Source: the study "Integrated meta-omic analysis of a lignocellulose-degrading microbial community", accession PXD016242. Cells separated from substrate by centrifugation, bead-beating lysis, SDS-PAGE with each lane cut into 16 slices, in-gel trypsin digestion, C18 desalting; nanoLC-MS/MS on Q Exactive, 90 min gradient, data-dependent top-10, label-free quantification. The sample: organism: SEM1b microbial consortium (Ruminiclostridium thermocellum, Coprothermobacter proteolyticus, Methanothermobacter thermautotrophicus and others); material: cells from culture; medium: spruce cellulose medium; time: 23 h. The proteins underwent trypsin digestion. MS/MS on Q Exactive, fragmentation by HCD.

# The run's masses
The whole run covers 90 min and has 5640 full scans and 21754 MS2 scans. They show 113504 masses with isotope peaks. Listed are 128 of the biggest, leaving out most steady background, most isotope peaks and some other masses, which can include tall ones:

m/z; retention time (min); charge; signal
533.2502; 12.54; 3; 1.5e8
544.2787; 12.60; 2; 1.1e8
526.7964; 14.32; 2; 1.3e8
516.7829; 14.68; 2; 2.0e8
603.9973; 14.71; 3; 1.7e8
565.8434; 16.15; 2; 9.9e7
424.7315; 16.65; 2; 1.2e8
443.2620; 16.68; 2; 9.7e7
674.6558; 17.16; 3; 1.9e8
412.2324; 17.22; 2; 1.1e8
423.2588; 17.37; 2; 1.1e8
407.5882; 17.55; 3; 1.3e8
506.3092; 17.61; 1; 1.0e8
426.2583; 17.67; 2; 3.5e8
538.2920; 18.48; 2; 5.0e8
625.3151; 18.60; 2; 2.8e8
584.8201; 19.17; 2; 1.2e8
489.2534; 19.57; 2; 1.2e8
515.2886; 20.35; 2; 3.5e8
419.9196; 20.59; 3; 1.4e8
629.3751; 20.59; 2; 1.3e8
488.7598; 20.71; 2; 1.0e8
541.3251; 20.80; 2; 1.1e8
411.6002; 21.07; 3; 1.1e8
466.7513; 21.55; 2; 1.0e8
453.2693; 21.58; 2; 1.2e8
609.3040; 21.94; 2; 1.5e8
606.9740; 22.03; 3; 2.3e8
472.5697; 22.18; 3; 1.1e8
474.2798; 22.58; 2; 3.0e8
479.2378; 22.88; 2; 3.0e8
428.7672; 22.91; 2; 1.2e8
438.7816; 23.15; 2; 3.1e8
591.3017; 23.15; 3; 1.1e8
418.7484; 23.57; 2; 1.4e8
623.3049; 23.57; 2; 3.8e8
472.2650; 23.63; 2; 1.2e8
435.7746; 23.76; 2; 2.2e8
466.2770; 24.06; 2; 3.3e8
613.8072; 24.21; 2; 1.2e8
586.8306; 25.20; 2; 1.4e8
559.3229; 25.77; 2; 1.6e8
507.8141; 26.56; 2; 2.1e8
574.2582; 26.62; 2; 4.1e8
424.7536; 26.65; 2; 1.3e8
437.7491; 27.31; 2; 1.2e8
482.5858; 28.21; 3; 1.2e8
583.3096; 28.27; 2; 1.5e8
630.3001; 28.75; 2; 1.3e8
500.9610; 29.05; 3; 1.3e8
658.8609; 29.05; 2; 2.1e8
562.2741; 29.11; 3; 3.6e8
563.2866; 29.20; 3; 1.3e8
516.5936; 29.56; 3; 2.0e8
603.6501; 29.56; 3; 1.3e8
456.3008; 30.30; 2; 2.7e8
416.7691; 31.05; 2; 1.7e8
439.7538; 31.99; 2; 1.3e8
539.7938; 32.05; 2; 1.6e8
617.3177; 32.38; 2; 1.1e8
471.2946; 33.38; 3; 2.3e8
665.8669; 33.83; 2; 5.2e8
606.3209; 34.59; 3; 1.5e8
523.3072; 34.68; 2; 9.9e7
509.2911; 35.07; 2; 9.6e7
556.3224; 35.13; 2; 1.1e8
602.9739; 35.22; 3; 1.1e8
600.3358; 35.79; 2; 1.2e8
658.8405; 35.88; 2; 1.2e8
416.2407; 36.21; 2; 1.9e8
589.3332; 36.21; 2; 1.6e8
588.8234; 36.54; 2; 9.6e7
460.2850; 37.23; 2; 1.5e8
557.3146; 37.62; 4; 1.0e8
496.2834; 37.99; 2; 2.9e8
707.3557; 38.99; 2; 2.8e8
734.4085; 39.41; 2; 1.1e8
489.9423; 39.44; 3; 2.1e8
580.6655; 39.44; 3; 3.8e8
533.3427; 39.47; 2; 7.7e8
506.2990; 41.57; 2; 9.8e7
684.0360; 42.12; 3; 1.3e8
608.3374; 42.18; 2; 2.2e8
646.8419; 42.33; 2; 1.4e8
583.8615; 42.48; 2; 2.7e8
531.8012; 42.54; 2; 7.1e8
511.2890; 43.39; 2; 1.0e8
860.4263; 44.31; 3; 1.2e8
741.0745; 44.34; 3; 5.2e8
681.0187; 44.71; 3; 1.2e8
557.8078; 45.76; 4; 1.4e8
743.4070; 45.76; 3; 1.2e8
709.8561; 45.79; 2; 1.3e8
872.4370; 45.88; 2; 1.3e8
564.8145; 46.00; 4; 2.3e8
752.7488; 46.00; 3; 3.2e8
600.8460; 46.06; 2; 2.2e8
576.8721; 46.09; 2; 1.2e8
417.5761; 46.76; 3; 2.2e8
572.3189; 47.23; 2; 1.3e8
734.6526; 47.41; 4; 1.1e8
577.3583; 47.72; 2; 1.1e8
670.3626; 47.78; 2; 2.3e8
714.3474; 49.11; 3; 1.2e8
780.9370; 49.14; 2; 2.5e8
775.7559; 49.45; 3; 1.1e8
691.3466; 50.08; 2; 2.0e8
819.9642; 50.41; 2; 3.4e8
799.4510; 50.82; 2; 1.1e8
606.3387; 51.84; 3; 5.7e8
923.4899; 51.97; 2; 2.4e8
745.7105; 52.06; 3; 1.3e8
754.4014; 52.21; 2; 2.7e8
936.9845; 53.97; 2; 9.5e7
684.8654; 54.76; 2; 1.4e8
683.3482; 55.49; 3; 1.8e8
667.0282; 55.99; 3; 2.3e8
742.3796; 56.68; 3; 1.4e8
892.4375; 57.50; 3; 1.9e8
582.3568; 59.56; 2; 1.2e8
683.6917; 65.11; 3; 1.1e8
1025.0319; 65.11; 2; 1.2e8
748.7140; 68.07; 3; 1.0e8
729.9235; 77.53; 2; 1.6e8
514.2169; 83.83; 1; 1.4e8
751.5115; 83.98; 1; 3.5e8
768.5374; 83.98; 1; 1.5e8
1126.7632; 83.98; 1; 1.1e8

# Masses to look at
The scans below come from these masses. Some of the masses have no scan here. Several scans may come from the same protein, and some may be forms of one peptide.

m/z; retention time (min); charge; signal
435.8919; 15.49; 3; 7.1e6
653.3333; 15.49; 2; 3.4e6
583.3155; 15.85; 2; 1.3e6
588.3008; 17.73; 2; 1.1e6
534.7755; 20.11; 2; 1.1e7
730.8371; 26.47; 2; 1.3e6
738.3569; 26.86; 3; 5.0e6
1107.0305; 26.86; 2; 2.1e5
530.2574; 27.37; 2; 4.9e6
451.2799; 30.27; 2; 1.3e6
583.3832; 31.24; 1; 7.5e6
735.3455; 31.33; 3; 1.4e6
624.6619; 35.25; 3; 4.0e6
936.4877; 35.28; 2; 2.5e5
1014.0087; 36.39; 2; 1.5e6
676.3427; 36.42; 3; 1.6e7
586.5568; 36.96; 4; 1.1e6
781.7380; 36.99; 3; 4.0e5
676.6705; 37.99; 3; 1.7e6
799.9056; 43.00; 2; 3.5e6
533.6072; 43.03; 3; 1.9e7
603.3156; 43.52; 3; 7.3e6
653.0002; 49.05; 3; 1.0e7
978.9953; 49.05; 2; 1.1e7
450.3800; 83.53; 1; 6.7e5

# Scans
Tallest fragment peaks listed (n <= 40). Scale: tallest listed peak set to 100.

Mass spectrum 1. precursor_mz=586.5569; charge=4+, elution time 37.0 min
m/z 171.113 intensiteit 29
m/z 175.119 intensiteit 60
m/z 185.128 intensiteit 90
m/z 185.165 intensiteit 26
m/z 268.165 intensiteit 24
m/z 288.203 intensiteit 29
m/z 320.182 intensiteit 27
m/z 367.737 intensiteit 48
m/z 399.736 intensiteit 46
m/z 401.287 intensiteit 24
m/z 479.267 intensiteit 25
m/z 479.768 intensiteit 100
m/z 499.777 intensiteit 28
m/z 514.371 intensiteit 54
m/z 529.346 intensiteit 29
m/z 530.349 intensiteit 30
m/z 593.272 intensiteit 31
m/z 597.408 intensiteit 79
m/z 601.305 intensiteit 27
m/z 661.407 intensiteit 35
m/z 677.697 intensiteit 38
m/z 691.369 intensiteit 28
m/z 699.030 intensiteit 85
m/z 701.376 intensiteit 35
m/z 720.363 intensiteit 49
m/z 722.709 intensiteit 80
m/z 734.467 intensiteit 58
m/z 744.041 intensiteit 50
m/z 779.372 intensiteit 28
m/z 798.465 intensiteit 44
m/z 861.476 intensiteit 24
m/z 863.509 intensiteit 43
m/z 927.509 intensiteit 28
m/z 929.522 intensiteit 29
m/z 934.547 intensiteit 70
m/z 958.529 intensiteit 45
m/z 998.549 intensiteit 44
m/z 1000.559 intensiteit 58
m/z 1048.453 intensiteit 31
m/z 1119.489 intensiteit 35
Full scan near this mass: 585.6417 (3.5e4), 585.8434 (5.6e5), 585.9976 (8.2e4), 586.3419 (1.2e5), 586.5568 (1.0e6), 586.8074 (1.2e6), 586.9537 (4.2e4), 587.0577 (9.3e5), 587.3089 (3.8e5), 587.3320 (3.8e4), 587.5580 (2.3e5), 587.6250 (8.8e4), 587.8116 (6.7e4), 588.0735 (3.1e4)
Possible identities:
- IASVM(+15.99)ARDEGWLAEHM(+15.99)LILR	firm, 99%
From: Phosphoenolpyruvate carboxykinase [GTP] (pckG, A3DJE3, Acetivibrio thermocellus)
Assigned peaks: y1 (175.119) | b2 (185.128) | y2 (288.203) | y6-CH4SO++ (367.737) | y6++ (399.736) | y3 (401.287) | y8++ (499.777) | y4 (514.371) | y5-CH4SO (597.408) | y5 (661.407) | y18+++ (720.363) | y6-CH4SO (734.467) | y19+++ (744.041) | y6 (798.465) | y7-CH4SO (863.509) | y7 (927.509) | y8-CH4SO (934.547) | y8 (998.549)

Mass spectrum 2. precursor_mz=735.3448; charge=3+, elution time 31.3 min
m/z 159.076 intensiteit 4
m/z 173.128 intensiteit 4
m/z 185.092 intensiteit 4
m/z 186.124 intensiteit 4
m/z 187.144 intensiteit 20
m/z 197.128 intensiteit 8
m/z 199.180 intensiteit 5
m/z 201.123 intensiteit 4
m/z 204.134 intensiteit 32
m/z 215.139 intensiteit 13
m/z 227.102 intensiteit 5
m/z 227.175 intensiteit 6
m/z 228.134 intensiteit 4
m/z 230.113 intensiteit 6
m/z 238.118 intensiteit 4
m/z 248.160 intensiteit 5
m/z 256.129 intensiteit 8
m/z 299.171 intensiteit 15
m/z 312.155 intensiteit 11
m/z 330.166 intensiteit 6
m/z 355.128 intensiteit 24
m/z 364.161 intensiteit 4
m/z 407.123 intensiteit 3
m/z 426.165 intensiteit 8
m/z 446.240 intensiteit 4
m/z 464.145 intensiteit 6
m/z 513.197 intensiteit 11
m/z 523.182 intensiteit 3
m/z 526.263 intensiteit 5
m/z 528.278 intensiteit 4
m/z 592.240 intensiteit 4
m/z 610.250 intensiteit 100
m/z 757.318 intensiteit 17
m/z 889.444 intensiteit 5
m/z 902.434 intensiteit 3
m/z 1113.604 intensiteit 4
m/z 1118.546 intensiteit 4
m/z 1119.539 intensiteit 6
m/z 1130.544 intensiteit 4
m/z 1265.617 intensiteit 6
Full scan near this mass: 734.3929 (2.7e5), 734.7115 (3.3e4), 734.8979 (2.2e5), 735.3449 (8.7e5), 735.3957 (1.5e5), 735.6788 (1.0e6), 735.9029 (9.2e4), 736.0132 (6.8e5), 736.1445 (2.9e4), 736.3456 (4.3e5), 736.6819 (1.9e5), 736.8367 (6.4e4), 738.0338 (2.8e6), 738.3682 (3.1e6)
Possible identities:
- ITDPEGNKTYVTGAFPSAC(+47.98)GK	tentative, 40%
From: Phosphoenolpyruvate carboxykinase [GTP] (pckG, A3DJE3, Acetivibrio thermocellus), if the peptide is right
Assigned peaks: internal TG (159.076) | internal VT-CO (173.128) | internal PS (185.092) | y2-H2O (186.124) | a2 (187.144) | b2-H2O (197.128) | internal VT (201.123) | y2 (204.134) | b2 (215.139) | internal PE (227.102) | internal TGA (230.113) | internal PSA-H2O (238.118) | internal PSA (256.129) | b3-H2O (312.155) | b3 (330.166) | y3 (355.128) | internal PSAC(+47.98) (407.123) | y4 (426.165) | internal PSAC(+47.98)G (464.145) | y5 (513.197) | internal PEGNK (526.263) | y6-H2O (592.240) | y6 (610.250) | y7 (757.318) | b10 (1119.539)

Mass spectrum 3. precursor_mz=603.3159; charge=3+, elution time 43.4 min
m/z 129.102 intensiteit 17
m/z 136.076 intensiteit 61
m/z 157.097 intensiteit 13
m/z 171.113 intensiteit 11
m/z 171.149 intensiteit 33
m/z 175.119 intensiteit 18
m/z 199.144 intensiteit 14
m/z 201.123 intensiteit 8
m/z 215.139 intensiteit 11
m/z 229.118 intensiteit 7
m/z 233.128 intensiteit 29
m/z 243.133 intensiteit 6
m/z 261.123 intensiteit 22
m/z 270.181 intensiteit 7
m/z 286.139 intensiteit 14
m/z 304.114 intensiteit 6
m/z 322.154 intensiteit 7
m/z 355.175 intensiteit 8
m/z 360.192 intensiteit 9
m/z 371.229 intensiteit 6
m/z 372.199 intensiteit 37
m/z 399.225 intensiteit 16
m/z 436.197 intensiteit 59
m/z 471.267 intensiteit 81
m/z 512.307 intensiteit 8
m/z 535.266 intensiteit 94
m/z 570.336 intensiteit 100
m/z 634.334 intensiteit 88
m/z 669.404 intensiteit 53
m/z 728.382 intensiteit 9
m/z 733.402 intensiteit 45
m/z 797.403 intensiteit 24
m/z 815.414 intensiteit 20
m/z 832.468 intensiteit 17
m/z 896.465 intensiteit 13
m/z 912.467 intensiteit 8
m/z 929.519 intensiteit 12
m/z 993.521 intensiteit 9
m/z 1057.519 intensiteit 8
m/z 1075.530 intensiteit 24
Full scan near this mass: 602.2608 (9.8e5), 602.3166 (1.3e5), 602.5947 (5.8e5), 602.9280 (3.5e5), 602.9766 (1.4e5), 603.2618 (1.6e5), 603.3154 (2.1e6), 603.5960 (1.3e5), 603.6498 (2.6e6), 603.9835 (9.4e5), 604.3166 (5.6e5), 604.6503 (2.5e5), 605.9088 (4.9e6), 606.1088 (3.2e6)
Possible identities:
- IGVELTDSPYVVVNM(+15.99)R	firm, 99%
From: Phosphoenolpyruvate carboxykinase [GTP] (pckG, A3DJE3, Acetivibrio thermocellus)
Assigned peaks: internal GV-CO (129.102) | imm Y (136.076) | internal GV (157.097) | b2 (171.113) | internal VV-CO (171.149) | y1 (175.119) | internal VV (199.144) | internal VE-CO (201.123) | internal LT (215.139) | internal VE (229.118) | internal PY-CO (233.128) | internal EL (243.133) | internal PY (261.123) | b3 (270.181) | internal GVE (286.139) | internal TDS (304.114) | y2 (322.154) | internal PYV (360.192) | a4 (371.229) | y3-CH4SO (372.199) | b4 (399.225) | y3 (436.197) | y4-CH4SO (471.267) | b5 (512.307) | y4 (535.266) | y5-CH4SO (570.336) | y5 (634.334) | y6-CH4SO (669.404) | b7 (728.382) | y6 (733.402) | b8-H2O (797.403) | b8 (815.414) | y7-CH4SO (832.468) | y7 (896.465) | b9 (912.467) | y8-CH4SO (929.519) | y8 (993.521) | b10-H2O (1057.519) | b10 (1075.530)

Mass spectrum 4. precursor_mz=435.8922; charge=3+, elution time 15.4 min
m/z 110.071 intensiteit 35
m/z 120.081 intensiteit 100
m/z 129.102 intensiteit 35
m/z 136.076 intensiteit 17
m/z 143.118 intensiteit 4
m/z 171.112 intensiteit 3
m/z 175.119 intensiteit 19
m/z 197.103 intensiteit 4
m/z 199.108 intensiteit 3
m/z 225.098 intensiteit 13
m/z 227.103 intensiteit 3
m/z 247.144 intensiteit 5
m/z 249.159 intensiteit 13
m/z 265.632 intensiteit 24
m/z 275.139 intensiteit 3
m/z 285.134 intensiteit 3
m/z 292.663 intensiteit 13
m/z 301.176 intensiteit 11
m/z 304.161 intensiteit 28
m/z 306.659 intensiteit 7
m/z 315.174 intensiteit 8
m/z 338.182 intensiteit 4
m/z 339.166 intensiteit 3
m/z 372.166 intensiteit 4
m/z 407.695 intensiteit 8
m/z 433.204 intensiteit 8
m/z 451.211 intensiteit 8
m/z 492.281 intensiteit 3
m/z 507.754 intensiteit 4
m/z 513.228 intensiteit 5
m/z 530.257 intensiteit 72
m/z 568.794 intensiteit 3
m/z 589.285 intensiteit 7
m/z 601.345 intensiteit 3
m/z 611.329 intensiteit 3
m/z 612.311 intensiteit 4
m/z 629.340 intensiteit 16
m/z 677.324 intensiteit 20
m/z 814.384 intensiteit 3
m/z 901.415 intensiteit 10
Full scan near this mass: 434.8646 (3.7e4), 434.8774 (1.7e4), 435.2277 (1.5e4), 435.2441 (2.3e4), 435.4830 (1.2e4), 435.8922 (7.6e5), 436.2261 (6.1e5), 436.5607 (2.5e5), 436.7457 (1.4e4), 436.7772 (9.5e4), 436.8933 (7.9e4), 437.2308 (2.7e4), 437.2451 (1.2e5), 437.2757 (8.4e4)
Possible identities:
- KYISHFPEER	firm, 99%
From: Phosphoenolpyruvate carboxykinase [GTP] (pckG, A3DJE3, Acetivibrio thermocellus)
Assigned peaks: imm H (110.071) | imm F (120.081) | imm Y (136.076) | y1 (175.119) | internal SH-CO (197.103) | internal PE-CO (199.108) | internal SH (225.098) | internal PE (227.103) | y4++ (265.632) | b2-NH3 (275.139) | internal HF (285.134) | y2 (304.161) | b5-NH3++ (306.659) | b5++ (315.174) | internal ISH (338.182) | y5++ (339.166) | internal SHF (372.166) | y6++ (407.695) | y3 (433.204) | y7++ (451.211) | b4 (492.281) | y8++ (507.754) | y4-NH3 (513.228) | y4 (530.257) | y9++ (589.285) | a5 (601.345) | b5-H2O (611.329) | b5-NH3 (612.311) | b5 (629.340) | y5 (677.324) | y6 (814.384) | y7 (901.415)

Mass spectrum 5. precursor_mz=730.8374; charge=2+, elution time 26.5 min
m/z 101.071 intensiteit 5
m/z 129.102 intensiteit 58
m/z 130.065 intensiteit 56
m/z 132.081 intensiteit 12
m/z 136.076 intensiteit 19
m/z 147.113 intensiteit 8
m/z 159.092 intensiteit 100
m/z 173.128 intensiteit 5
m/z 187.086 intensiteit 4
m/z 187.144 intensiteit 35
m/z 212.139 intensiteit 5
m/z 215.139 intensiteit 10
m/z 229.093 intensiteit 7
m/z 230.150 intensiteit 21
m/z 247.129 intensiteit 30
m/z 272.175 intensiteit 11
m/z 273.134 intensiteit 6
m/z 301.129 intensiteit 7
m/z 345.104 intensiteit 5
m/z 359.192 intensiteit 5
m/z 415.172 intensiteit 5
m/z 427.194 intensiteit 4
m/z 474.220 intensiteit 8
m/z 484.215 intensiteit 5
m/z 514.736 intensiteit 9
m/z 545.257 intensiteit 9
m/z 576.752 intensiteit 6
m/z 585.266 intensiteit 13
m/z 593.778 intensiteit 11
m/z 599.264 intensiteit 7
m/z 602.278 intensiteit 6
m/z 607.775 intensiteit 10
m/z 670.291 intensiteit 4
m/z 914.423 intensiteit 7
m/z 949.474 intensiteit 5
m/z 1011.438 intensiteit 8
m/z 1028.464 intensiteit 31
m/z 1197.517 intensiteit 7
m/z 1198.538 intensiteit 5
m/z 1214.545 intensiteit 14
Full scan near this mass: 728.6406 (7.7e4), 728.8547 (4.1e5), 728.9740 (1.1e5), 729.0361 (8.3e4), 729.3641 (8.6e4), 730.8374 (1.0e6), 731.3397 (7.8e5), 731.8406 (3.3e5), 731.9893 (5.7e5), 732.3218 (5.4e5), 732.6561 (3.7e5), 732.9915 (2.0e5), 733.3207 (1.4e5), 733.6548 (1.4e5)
Possible identities:
- TKEDAGPTNNWID	firm, 99%
From: Phosphoenolpyruvate carboxykinase [GTP] (pckG, A3DJE3, Acetivibrio thermocellus)
Assigned peaks: imm W (159.092) | b2-H2O (212.139) | internal NN (229.093) | b2 (230.150) | y2 (247.129) | internal NW-CO (273.134) | internal NW (301.129) | b3 (359.192) | internal NNW (415.172) | internal PTNN (427.194) | b4 (474.220) | b10++ (514.736) | b5 (545.257) | b11-NH3++ (599.264) | b6 (602.278) | b11++ (607.775) | b9 (914.423) | b10-NH3 (1011.438) | b10 (1028.464) | b11-NH3 (1197.517) | b11 (1214.545)

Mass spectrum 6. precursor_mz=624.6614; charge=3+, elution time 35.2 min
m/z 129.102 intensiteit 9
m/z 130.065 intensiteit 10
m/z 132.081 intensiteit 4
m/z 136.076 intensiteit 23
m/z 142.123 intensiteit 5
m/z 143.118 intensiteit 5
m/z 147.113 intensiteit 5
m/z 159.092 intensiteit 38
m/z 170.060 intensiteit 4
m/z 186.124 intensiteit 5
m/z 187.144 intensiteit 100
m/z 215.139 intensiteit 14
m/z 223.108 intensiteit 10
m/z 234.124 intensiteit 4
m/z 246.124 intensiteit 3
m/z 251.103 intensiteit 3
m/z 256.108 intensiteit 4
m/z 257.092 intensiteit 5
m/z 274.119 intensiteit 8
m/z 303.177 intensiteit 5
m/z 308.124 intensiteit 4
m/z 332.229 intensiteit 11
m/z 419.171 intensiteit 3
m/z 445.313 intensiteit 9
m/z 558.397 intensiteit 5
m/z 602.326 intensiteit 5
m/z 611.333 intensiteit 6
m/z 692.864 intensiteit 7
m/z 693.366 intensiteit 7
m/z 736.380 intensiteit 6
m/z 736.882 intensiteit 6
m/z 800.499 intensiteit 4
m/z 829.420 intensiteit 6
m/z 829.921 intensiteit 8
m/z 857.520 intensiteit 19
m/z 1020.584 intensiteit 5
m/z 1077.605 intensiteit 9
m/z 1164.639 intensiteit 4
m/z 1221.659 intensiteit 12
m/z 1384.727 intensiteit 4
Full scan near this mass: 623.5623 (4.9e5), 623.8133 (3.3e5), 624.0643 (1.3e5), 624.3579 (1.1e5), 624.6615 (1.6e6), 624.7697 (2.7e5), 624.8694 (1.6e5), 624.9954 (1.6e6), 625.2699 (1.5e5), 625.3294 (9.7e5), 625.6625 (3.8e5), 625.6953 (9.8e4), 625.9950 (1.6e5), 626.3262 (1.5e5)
Possible identities:
- TIWSYGSGYGGNALLGKK	firm, 99%
From: Phosphoenolpyruvate carboxykinase [GTP] (pckG, A3DJE3, Acetivibrio thermocellus)
Assigned peaks: y1-H2O (129.102) | imm Y (136.076) | y1 (147.113) | imm W (159.092) | internal GK (186.124) | a2 (187.144) | b2 (215.139) | internal SY-CO (223.108) | internal WS-CO (246.124) | internal SY (251.103) | internal WS-H2O (256.108) | internal WS (274.119) | internal SYG (308.124) | y3 (332.229) | y4 (445.313) | y5 (558.397) | y13-H2O++ (602.326) | y13++ (611.333) | y14++ (692.864) | y14++ 13C (693.366) | y15++ (736.380) | y15++ 13C (736.882) | y8 (800.499) | y16++ (829.420) | y16++ 13C (829.921) | y9 (857.520) | y10 (1020.584) | y11 (1077.605) | y12 (1164.639) | y13 (1221.659) | y14 (1384.727)

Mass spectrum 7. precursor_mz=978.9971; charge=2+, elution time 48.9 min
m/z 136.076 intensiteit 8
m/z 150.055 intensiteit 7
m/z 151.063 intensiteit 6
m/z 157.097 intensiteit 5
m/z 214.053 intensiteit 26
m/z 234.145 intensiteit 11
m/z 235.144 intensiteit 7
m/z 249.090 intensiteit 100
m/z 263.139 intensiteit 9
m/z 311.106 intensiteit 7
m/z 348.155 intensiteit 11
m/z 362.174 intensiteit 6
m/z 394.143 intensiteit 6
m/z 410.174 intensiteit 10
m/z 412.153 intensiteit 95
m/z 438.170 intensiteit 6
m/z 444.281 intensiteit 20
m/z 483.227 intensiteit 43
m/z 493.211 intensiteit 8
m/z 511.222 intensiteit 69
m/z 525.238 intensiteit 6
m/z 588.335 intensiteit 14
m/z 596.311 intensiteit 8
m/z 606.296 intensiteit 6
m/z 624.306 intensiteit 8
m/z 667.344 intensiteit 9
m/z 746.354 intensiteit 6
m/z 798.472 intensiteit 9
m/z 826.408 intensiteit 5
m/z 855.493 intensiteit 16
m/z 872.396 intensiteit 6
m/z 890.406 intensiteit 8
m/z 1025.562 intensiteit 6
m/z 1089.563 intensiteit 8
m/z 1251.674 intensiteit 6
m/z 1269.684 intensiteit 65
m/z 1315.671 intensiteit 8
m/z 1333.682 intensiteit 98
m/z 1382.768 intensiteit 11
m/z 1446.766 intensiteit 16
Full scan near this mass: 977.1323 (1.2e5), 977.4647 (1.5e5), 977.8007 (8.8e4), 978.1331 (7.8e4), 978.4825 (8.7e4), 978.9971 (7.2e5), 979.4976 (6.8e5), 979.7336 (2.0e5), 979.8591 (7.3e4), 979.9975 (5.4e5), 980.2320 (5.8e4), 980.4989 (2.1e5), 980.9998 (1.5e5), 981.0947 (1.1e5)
Possible identities:
- TM(+15.99)YVIPFSM(+15.99)GPIGSPISK	firm, 99%
From: Phosphoenolpyruvate carboxykinase [GTP] (pckG, A3DJE3, Acetivibrio thermocellus)
Assigned peaks: imm Y (136.076) | y2 (234.145) | internal YV-CO (235.144) | b2 (249.090) | internal YV (263.139) | internal M(+15.99)Y (311.106) | b3-CH4SO (348.155) | b3-H2O (394.143) | internal M(+15.99)YV (410.174) | b3 (412.153) | y4 (444.281) | a4 (483.227) | b4-H2O (493.211) | b4 (511.222) | y6 (588.335) | a5 (596.311) | b5-H2O (606.296) | b5 (624.306) | y13++ (667.344) | y8 (798.472) | y9 (855.493) | y11-CH4SO (1025.562) | y11 (1089.563) | y13-CH4SO (1269.684) | y13-H2O (1315.671) | y13 (1333.682) | y14-CH4SO (1382.768) | y14 (1446.766)

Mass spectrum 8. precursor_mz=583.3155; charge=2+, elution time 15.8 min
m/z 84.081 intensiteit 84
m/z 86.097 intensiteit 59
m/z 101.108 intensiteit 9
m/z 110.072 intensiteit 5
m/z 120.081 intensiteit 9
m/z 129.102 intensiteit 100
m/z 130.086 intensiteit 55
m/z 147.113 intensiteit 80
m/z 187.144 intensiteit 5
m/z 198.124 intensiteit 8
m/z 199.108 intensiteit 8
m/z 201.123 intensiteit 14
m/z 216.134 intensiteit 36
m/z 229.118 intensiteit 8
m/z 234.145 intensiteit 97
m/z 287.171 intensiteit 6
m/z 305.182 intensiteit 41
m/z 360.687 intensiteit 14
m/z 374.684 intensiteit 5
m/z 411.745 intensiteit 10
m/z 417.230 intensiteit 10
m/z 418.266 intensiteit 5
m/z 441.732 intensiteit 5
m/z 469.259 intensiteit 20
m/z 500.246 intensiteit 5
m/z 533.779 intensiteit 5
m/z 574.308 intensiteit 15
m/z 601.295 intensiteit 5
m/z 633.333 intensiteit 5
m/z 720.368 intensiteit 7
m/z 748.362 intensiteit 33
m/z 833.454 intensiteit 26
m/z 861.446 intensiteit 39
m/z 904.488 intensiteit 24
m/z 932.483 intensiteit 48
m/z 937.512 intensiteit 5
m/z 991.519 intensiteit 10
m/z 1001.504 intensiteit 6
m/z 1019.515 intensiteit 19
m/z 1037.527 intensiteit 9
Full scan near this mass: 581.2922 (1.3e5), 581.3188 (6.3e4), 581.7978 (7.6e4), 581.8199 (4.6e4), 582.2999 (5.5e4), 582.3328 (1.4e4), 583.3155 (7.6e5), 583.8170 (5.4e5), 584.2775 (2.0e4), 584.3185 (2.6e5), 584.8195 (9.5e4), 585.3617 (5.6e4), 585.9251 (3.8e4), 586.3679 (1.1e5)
Possible identities:
- VEDRTFIASK	firm, 99%
From: Phosphoenolpyruvate carboxykinase [GTP] (pckG, A3DJE3, Acetivibrio thermocellus)
Assigned peaks: imm K-NH3 (84.081) | imm L/I (86.097) | imm K (101.108) | imm F (120.081) | y1-H2O (129.102) | y1-NH3 (130.086) | y1 (147.113) | a2 (201.123) | y2-H2O (216.134) | b2 (229.118) | y2 (234.145) | y3-H2O (287.171) | y3 (305.182) | b6++ (374.684) | y7++ (411.745) | y4 (418.266) | y8++ (469.259) | b4 (500.246) | y9++ (533.779) | p-H2O++ (574.308) | b5 (601.295) | a6 (720.368) | b6 (748.362) | a7 (833.454) | b7 (861.446) | a8 (904.488) | b8 (932.483) | y8 (937.512) | a9 (991.519) | b9-H2O (1001.504) | b9 (1019.515)

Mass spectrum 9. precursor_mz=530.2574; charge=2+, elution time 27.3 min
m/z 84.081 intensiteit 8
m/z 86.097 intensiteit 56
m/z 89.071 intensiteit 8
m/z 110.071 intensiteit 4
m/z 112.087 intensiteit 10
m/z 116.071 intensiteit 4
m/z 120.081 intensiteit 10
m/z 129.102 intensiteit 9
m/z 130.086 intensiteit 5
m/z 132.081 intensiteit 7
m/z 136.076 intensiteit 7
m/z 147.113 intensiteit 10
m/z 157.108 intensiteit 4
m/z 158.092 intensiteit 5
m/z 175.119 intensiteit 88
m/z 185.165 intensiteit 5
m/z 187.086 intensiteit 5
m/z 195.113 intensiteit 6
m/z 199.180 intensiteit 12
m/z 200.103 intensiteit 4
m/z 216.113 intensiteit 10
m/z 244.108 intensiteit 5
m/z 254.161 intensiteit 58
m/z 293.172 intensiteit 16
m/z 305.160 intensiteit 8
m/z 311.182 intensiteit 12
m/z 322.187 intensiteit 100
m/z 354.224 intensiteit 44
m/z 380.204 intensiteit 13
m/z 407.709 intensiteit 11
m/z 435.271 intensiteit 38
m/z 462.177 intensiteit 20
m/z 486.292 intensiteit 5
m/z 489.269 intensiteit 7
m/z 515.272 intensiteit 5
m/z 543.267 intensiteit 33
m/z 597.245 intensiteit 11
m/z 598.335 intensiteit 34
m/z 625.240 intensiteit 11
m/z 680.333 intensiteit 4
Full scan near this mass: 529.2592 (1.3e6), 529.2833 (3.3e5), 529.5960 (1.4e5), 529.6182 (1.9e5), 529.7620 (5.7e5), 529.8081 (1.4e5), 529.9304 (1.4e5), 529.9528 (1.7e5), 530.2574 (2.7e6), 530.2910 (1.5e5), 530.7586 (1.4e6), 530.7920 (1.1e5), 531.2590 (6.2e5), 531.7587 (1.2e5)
Possible identities:
- RPGC(+47.98)YLFR	good, 90%
From: Phosphoenolpyruvate carboxykinase [GTP] (pckG, A3DJE3, Acetivibrio thermocellus)
Assigned peaks: imm L/I (86.097) | imm R-NH3 (112.087) | imm F (120.081) | imm Y (136.076) | y1-H2O (157.108) | y1-NH3 (158.092) | y1 (175.119) | b2 (254.161) | b3-H2O (293.172) | y2-NH3 (305.160) | b3 (311.182) | y2 (322.187) | y3 (435.271) | b4 (462.177) | a5 (597.245) | y4 (598.335) | b5 (625.240)

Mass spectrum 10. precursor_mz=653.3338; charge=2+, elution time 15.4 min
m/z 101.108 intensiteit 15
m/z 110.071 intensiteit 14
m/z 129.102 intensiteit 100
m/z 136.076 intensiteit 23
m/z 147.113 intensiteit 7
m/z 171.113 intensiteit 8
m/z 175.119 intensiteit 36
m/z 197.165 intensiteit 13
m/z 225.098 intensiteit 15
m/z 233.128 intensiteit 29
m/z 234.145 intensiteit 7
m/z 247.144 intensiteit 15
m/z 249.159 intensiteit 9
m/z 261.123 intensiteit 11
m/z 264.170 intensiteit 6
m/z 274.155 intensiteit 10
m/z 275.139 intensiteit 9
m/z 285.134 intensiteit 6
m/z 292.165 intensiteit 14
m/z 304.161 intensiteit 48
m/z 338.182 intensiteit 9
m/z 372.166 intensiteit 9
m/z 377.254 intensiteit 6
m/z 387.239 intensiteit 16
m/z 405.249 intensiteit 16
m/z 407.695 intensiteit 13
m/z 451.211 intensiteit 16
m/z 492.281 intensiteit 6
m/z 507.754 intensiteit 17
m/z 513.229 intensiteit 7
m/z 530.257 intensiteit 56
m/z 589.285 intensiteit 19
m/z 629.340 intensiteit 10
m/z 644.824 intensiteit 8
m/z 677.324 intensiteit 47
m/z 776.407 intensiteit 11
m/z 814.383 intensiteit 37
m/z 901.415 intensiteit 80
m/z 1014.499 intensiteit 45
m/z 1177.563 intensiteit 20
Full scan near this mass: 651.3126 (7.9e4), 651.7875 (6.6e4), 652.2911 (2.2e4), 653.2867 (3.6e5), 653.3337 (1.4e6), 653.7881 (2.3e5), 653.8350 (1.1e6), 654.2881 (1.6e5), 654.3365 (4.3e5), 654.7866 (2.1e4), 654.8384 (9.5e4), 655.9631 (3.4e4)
The same neutral mass as scan 4, in a different charge state and at about the same time. The peaks in common include scan 4's y4, y5, y6, y6++, y7, y7++, y8++ and y9++.
Possible identities:
- KYISHFPEER	firm, 99%
From: Phosphoenolpyruvate carboxykinase [GTP] (pckG, A3DJE3, Acetivibrio thermocellus)
Assigned peaks: a1 (101.108) | imm H (110.071) | imm Y (136.076) | y1 (175.119) | internal SH (225.098) | a2 (264.170) | b2-H2O (274.155) | b2-NH3 (275.139) | internal HF (285.134) | b2 (292.165) | y2 (304.161) | internal ISH (338.182) | internal SHF (372.166) | a3 (377.254) | b3-H2O (387.239) | b3 (405.249) | y6++ (407.695) | y7++ (451.211) | b4 (492.281) | y8++ (507.754) | y4-NH3 (513.229) | y4 (530.257) | y9++ (589.285) | b5 (629.340) | p-NH3++ (644.824) | y5 (677.324) | b6 (776.407) | y6 (814.383) | y7 (901.415) | y8 (1014.499) | y9 (1177.563)

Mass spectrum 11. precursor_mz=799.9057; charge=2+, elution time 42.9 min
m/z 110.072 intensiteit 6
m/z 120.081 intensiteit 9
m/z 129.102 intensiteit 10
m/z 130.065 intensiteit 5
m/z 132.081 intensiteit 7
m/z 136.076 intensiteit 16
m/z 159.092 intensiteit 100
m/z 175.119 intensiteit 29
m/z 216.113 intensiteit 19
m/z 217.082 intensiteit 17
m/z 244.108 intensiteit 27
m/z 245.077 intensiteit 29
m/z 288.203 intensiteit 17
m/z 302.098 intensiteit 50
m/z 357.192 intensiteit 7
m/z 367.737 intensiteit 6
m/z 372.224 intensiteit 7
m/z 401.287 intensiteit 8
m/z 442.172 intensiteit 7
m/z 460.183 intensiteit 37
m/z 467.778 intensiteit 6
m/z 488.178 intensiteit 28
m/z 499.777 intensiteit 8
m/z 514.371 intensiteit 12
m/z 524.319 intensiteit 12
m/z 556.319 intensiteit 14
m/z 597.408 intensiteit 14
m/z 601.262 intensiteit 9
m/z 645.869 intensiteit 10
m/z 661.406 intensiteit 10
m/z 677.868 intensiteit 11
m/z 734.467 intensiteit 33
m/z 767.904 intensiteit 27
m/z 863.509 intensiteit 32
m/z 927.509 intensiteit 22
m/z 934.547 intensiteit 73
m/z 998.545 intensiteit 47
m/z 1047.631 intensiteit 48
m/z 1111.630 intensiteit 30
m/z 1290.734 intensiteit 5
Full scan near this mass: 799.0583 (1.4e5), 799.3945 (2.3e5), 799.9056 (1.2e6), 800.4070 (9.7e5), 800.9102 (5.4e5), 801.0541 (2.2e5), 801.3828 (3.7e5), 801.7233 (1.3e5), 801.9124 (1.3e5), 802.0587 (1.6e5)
Relative to scan 1, this peptide measures about 744.40 Da lighter. Shared peaks include that scan's y1, y2, y3, y4, y5, y7, y8 and y8++.
Possible identities:
- DEGWLAEHM(+15.99)LILR	firm, 99%
From: Phosphoenolpyruvate carboxykinase [GTP] (pckG, A3DJE3, Acetivibrio thermocellus)
Assigned peaks: imm H (110.072) | imm W (159.092) | y1 (175.119) | internal GW-CO (216.113) | a2 (217.082) | internal GW (244.108) | b2 (245.077) | y2 (288.203) | b3 (302.098) | internal GWL (357.192) | y3 (401.287) | a4 (460.183) | y8-CH4SO++ (467.778) | b4 (488.178) | y8++ (499.777) | y4 (514.371) | y9-CH4SO++ (524.319) | y9++ (556.319) | y5-CH4SO (597.408) | b5 (601.262) | y11-CH4SO++ (645.869) | y5 (661.406) | y11++ (677.868) | y6-CH4SO (734.467) | p-CH4SO++ (767.904) | y7-CH4SO (863.509) | y7 (927.509) | y8-CH4SO (934.547) | y8 (998.545) | y9-CH4SO (1047.631) | y9 (1111.630) | y11-CH4SO (1290.734)

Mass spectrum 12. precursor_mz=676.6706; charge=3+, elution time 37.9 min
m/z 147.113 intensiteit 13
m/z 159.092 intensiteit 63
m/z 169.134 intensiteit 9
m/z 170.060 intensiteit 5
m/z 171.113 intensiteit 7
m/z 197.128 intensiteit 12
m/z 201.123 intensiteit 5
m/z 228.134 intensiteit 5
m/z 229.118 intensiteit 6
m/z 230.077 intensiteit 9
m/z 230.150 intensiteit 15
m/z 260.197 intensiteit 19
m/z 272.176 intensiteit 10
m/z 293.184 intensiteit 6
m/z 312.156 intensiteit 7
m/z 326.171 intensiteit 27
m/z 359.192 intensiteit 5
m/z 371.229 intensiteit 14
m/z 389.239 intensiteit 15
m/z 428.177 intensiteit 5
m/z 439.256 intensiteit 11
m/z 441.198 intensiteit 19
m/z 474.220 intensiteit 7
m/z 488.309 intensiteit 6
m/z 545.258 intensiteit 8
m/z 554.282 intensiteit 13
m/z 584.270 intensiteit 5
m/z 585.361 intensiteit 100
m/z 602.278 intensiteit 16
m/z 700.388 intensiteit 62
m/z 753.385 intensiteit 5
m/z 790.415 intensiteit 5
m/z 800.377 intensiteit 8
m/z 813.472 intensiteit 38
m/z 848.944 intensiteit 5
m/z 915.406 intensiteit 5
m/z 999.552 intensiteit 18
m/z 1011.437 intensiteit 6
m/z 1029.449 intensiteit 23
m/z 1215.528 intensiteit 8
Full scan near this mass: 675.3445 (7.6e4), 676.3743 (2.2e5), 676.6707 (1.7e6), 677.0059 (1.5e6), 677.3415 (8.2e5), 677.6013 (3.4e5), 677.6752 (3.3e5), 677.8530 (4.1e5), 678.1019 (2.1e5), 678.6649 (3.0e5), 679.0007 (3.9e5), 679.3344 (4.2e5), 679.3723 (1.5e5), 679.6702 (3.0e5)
Compared with scan 5, the neutral mass is about 567.33 Da heavier. Shared peaks include scan 5's b2, b3, b4, b5 and b6.
Possible identities:
- TKEDAGPTN(+0.98)NWIDPVELK	good, 90%
- TKEDAGPTNN(+0.98)WIDPVELK	speculative, 5%
From: Phosphoenolpyruvate carboxykinase [GTP] (pckG, A3DJE3, Acetivibrio thermocellus)
Assigned peaks (first sequence): y1 (147.113) | imm W (159.092) | internal PV-CO (169.134) | internal PV (197.128) | internal ID-CO (201.123) | internal ID (229.118) | internal N(+0.98)N (230.077) | b2 (230.150) | y2 (260.197) | y5++ (293.184) | internal DPV (312.156) | internal IDP (326.171) | b3 (359.192) | y3-H2O (371.229) | y3 (389.239) | internal PTN(+0.98)N (428.177) | internal PVEL (439.256) | internal DPVE (441.198) | b4 (474.220) | y4 (488.309) | b5 (545.258) | b6-H2O (584.270) | y5 (585.361) | b6 (602.278) | y6 (700.388) | b8 (800.377) | y7 (813.472) | b9 (915.406) | y8 (999.552) | b10-H2O (1011.437) | b10 (1029.449) | b11 (1215.528)

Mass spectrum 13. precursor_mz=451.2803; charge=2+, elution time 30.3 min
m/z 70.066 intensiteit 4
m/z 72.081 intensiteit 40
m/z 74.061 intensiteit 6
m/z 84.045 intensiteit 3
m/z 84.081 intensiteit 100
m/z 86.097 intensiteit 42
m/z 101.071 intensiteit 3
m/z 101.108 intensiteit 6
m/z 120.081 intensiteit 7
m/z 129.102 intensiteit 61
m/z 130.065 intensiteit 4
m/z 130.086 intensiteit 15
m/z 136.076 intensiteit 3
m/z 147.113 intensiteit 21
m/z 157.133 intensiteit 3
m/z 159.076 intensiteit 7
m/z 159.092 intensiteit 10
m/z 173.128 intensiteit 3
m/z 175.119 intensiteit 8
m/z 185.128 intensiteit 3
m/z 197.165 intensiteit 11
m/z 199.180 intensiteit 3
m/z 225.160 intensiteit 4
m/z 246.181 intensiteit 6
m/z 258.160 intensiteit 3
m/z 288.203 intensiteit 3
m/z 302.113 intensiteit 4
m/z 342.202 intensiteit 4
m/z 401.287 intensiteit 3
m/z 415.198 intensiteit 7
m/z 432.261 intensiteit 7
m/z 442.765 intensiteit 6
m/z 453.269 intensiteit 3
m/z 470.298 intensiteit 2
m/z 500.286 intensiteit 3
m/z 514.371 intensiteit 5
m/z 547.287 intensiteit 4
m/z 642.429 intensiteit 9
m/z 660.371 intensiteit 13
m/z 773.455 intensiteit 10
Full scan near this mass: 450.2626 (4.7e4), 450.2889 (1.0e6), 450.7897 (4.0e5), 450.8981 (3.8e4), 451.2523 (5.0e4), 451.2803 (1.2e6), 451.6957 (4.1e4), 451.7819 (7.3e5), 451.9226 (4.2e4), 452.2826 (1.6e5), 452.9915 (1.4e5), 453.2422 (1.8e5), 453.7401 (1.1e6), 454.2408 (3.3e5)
Possible identities:
- KLLDWVK	firm, 99%
From: Phosphoenolpyruvate carboxykinase [GTP] (pckG, A3DJE3, Acetivibrio thermocellus)
Assigned peaks: imm V (72.081) | imm K-NH3 (84.081) | imm L/I (86.097) | a1 (101.108) | y1-H2O (129.102) | y1-NH3 (130.086) | y1 (147.113) | imm W (159.092) | b2-NH3 (225.160) | y2 (246.181) | internal DW (302.113) | internal LLD (342.202) | internal LDW (415.198) | y3 (432.261) | p-NH3++ (442.765) | b4-NH3 (453.269) | b4 (470.298) | y4 (547.287) | y5 (660.371) | y6 (773.455)

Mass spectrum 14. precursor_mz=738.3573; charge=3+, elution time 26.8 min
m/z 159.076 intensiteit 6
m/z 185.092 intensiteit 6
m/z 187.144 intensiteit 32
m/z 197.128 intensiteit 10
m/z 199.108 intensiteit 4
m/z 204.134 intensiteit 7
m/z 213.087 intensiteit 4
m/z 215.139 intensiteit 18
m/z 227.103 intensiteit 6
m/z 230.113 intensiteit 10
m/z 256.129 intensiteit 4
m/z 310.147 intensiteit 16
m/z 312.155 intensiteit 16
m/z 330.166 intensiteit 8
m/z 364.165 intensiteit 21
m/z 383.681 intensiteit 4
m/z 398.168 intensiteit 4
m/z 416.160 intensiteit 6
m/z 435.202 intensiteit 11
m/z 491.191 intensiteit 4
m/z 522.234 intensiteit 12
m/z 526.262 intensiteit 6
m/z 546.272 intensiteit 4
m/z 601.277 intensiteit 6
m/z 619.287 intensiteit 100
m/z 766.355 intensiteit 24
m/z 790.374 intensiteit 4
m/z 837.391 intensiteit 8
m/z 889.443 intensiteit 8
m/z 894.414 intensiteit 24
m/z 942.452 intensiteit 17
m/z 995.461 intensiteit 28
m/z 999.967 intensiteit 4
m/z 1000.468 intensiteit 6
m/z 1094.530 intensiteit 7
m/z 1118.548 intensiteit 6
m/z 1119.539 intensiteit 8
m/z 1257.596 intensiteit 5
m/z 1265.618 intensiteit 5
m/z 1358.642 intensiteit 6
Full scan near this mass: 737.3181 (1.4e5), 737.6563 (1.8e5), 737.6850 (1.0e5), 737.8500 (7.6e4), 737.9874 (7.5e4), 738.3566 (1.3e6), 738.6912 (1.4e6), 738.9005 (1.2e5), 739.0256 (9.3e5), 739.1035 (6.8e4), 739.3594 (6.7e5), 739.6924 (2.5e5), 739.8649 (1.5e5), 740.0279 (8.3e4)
Possible identities:
- ITDPEGNKTYVTGAFPSAC(+57.02)GK	firm, 99%
From: Phosphoenolpyruvate carboxykinase [GTP] (pckG, A3DJE3, Acetivibrio thermocellus)
Assigned peaks: internal TG (159.076) | internal PS (185.092) | a2 (187.144) | b2-H2O (197.128) | internal PE-CO (199.108) | y2 (204.134) | internal DP (213.087) | b2 (215.139) | internal PE (227.103) | internal TGA (230.113) | internal PSA (256.129) | y6++ (310.147) | b3-H2O (312.155) | b3 (330.166) | y3 (364.165) | y7++ (383.681) | internal PEGN (398.168) | internal PSAC(+57.02) (416.160) | y4 (435.202) | y5 (522.234) | internal PEGNK (526.262) | y6-H2O (601.277) | y6 (619.287) | y7 (766.355) | y8 (837.391) | y9 (894.414) | y18++ (942.452) | y10 (995.461) | y19++ (999.967) | y19++ 13C (1000.468) | y11 (1094.530) | b10 (1119.539) | y12 (1257.596) | y13 (1358.642)

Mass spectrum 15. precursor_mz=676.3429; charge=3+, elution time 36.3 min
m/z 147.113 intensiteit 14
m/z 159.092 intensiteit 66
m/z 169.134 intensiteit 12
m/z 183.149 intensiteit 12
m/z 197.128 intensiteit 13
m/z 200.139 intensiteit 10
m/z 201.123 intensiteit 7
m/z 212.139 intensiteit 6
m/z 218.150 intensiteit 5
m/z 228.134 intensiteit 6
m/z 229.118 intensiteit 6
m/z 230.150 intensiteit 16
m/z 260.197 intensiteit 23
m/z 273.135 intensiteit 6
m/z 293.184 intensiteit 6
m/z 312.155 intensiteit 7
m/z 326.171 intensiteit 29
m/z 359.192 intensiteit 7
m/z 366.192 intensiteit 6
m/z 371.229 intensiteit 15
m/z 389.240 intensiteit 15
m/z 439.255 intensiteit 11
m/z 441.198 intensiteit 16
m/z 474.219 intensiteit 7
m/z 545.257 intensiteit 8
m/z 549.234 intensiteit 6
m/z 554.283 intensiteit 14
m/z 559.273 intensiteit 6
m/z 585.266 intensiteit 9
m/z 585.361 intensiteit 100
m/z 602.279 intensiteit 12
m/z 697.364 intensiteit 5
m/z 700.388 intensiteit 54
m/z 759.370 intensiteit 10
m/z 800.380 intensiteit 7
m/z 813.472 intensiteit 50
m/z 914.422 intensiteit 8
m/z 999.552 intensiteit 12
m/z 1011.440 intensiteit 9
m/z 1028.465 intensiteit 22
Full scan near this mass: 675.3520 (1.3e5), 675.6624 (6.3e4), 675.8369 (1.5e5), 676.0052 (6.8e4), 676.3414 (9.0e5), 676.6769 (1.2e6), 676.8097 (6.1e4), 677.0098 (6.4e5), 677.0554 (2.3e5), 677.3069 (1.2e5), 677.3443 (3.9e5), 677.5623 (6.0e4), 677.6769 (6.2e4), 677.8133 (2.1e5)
Compared with scan 12, this peptide measures about 0.98 Da lighter. The peaks in common include that scan's y1, y2, y3, y5, y5++, y6, y7 and y8. Moved by the same mass: scan 12's b9 to 914.422, b10 to 1028.465.
Possible identities:
- TKEDAGPTNNWIDPVELK	firm, 99%
From: Phosphoenolpyruvate carboxykinase [GTP] (pckG, A3DJE3, Acetivibrio thermocellus)
Assigned peaks: y1 (147.113) | imm W (159.092) | internal PV-CO (169.134) | internal PV (197.128) | internal ID-CO (201.123) | b2-H2O (212.139) | internal ID (229.118) | b2 (230.150) | y2 (260.197) | b5++ (273.135) | y5++ (293.184) | internal DPV (312.155) | internal IDP (326.171) | b3 (359.192) | y3-H2O (371.229) | y3 (389.240) | internal PVEL (439.255) | internal DPVE (441.198) | b4 (474.219) | b5 (545.257) | y5 (585.361) | b6 (602.279) | y6 (700.388) | b8 (800.380) | y7 (813.472) | b9 (914.422) | y8 (999.552) | b10-NH3 (1011.440) | b10 (1028.465)

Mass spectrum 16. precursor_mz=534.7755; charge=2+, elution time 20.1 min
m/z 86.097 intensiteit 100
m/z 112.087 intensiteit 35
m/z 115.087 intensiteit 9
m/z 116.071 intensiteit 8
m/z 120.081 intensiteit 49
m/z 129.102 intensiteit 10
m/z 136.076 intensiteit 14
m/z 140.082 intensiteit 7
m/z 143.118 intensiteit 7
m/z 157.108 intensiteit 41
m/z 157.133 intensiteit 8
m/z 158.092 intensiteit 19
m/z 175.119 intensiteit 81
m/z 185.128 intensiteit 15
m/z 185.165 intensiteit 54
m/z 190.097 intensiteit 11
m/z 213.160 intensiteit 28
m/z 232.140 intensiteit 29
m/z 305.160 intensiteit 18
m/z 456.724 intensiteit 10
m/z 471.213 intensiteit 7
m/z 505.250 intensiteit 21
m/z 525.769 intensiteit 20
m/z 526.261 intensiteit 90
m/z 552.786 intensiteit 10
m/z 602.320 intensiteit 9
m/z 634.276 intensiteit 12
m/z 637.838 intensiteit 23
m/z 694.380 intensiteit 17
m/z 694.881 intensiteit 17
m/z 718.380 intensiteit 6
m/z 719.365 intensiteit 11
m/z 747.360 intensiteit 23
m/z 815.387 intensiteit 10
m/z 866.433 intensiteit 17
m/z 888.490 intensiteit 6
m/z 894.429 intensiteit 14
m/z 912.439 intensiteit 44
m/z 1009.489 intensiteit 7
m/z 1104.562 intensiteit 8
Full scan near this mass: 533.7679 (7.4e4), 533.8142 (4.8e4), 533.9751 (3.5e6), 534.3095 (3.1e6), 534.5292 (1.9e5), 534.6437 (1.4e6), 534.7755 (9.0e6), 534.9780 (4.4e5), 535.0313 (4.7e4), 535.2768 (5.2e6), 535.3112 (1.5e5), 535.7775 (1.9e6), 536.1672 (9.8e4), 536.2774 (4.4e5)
Against scan 9, the neutral mass is about 9.04 Da heavier. Recurring here: that scan's y1. Shifted by that mass: that scan's b4 to 471.213, b5 to 634.276.
Possible identities:
- RPGC(+57.02)YLFR	firm, 99%
From: Phosphoenolpyruvate carboxykinase [GTP] (pckG, A3DJE3, Acetivibrio thermocellus)
Assigned peaks: imm L/I (86.097) | imm R-NH3 (112.087) | imm F (120.081) | imm Y (136.076) | y1-H2O (157.108) | y1-NH3 (158.092) | y1 (175.119) | y2-NH3 (305.160) | y7++ (456.724) | b4 (471.213) | p-H2O++ (525.769) | p-NH3++ (526.261) | b5 (634.276) | a6 (719.365) | b6 (747.360) | y6 (815.387) | a7 (866.433) | b7 (894.429) | y7 (912.439)

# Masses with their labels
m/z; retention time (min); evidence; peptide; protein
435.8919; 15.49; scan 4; KYISHFPEER; pckG
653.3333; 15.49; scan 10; KYISHFPEER; pckG
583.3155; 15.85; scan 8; VEDRTFIASK; pckG
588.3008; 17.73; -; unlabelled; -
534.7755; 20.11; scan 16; RPGC(+57.02)YLFR; pckG
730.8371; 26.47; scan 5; TKEDAGPTNNWID; pckG
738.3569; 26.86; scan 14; ITDPEGNKTYVTGAFPSAC(+57.02)GK; pckG
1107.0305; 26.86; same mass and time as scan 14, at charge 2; ITDPEGNKTYVTGAFPSAC(+57.02)GK; pckG
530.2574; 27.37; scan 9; RPGC(+47.98)YLFR; pckG
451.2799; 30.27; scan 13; KLLDWVK; pckG
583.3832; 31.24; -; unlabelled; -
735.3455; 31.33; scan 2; ITDPEGNKTYVTGAFPSAC(+47.98)GK (only a guess); pckG, if the peptide is right
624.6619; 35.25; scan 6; TIWSYGSGYGGNALLGKK; pckG
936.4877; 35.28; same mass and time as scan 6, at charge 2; TIWSYGSGYGGNALLGKK; pckG
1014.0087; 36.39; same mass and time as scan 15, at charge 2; TKEDAGPTNNWIDPVELK; pckG
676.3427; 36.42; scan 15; TKEDAGPTNNWIDPVELK; pckG
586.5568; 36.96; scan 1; IASVM(+15.99)ARDEGWLAEHM(+15.99)LILR; pckG
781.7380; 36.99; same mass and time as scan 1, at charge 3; IASVM(+15.99)ARDEGWLAEHM(+15.99)LILR; pckG
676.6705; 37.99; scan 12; TKEDAGPTN(+0.98)NWIDPVELK (site uncertain); pckG
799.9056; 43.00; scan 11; DEGWLAEHM(+15.99)LILR; pckG
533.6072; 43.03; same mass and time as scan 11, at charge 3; DEGWLAEHM(+15.99)LILR; pckG
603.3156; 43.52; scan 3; IGVELTDSPYVVVNM(+15.99)R; pckG
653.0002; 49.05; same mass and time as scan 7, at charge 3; TM(+15.99)YVIPFSM(+15.99)GPIGSPISK; pckG
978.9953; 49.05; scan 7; TM(+15.99)YVIPFSM(+15.99)GPIGSPISK; pckG
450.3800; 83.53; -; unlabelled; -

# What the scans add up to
- Scans 1, 3, 4, 5, 6, 7, 8, 9, 10, 11, 12, 13, 14, 15 and 16: 12 peptides of Phosphoenolpyruvate carboxykinase [GTP] (pckG, A3DJE3, Acetivibrio thermocellus). These scans cover residues 11-17, 59-66, 75-102, 117-150, 197-224 and 230-270 of its 605 residues. Scan 2 may belong here too.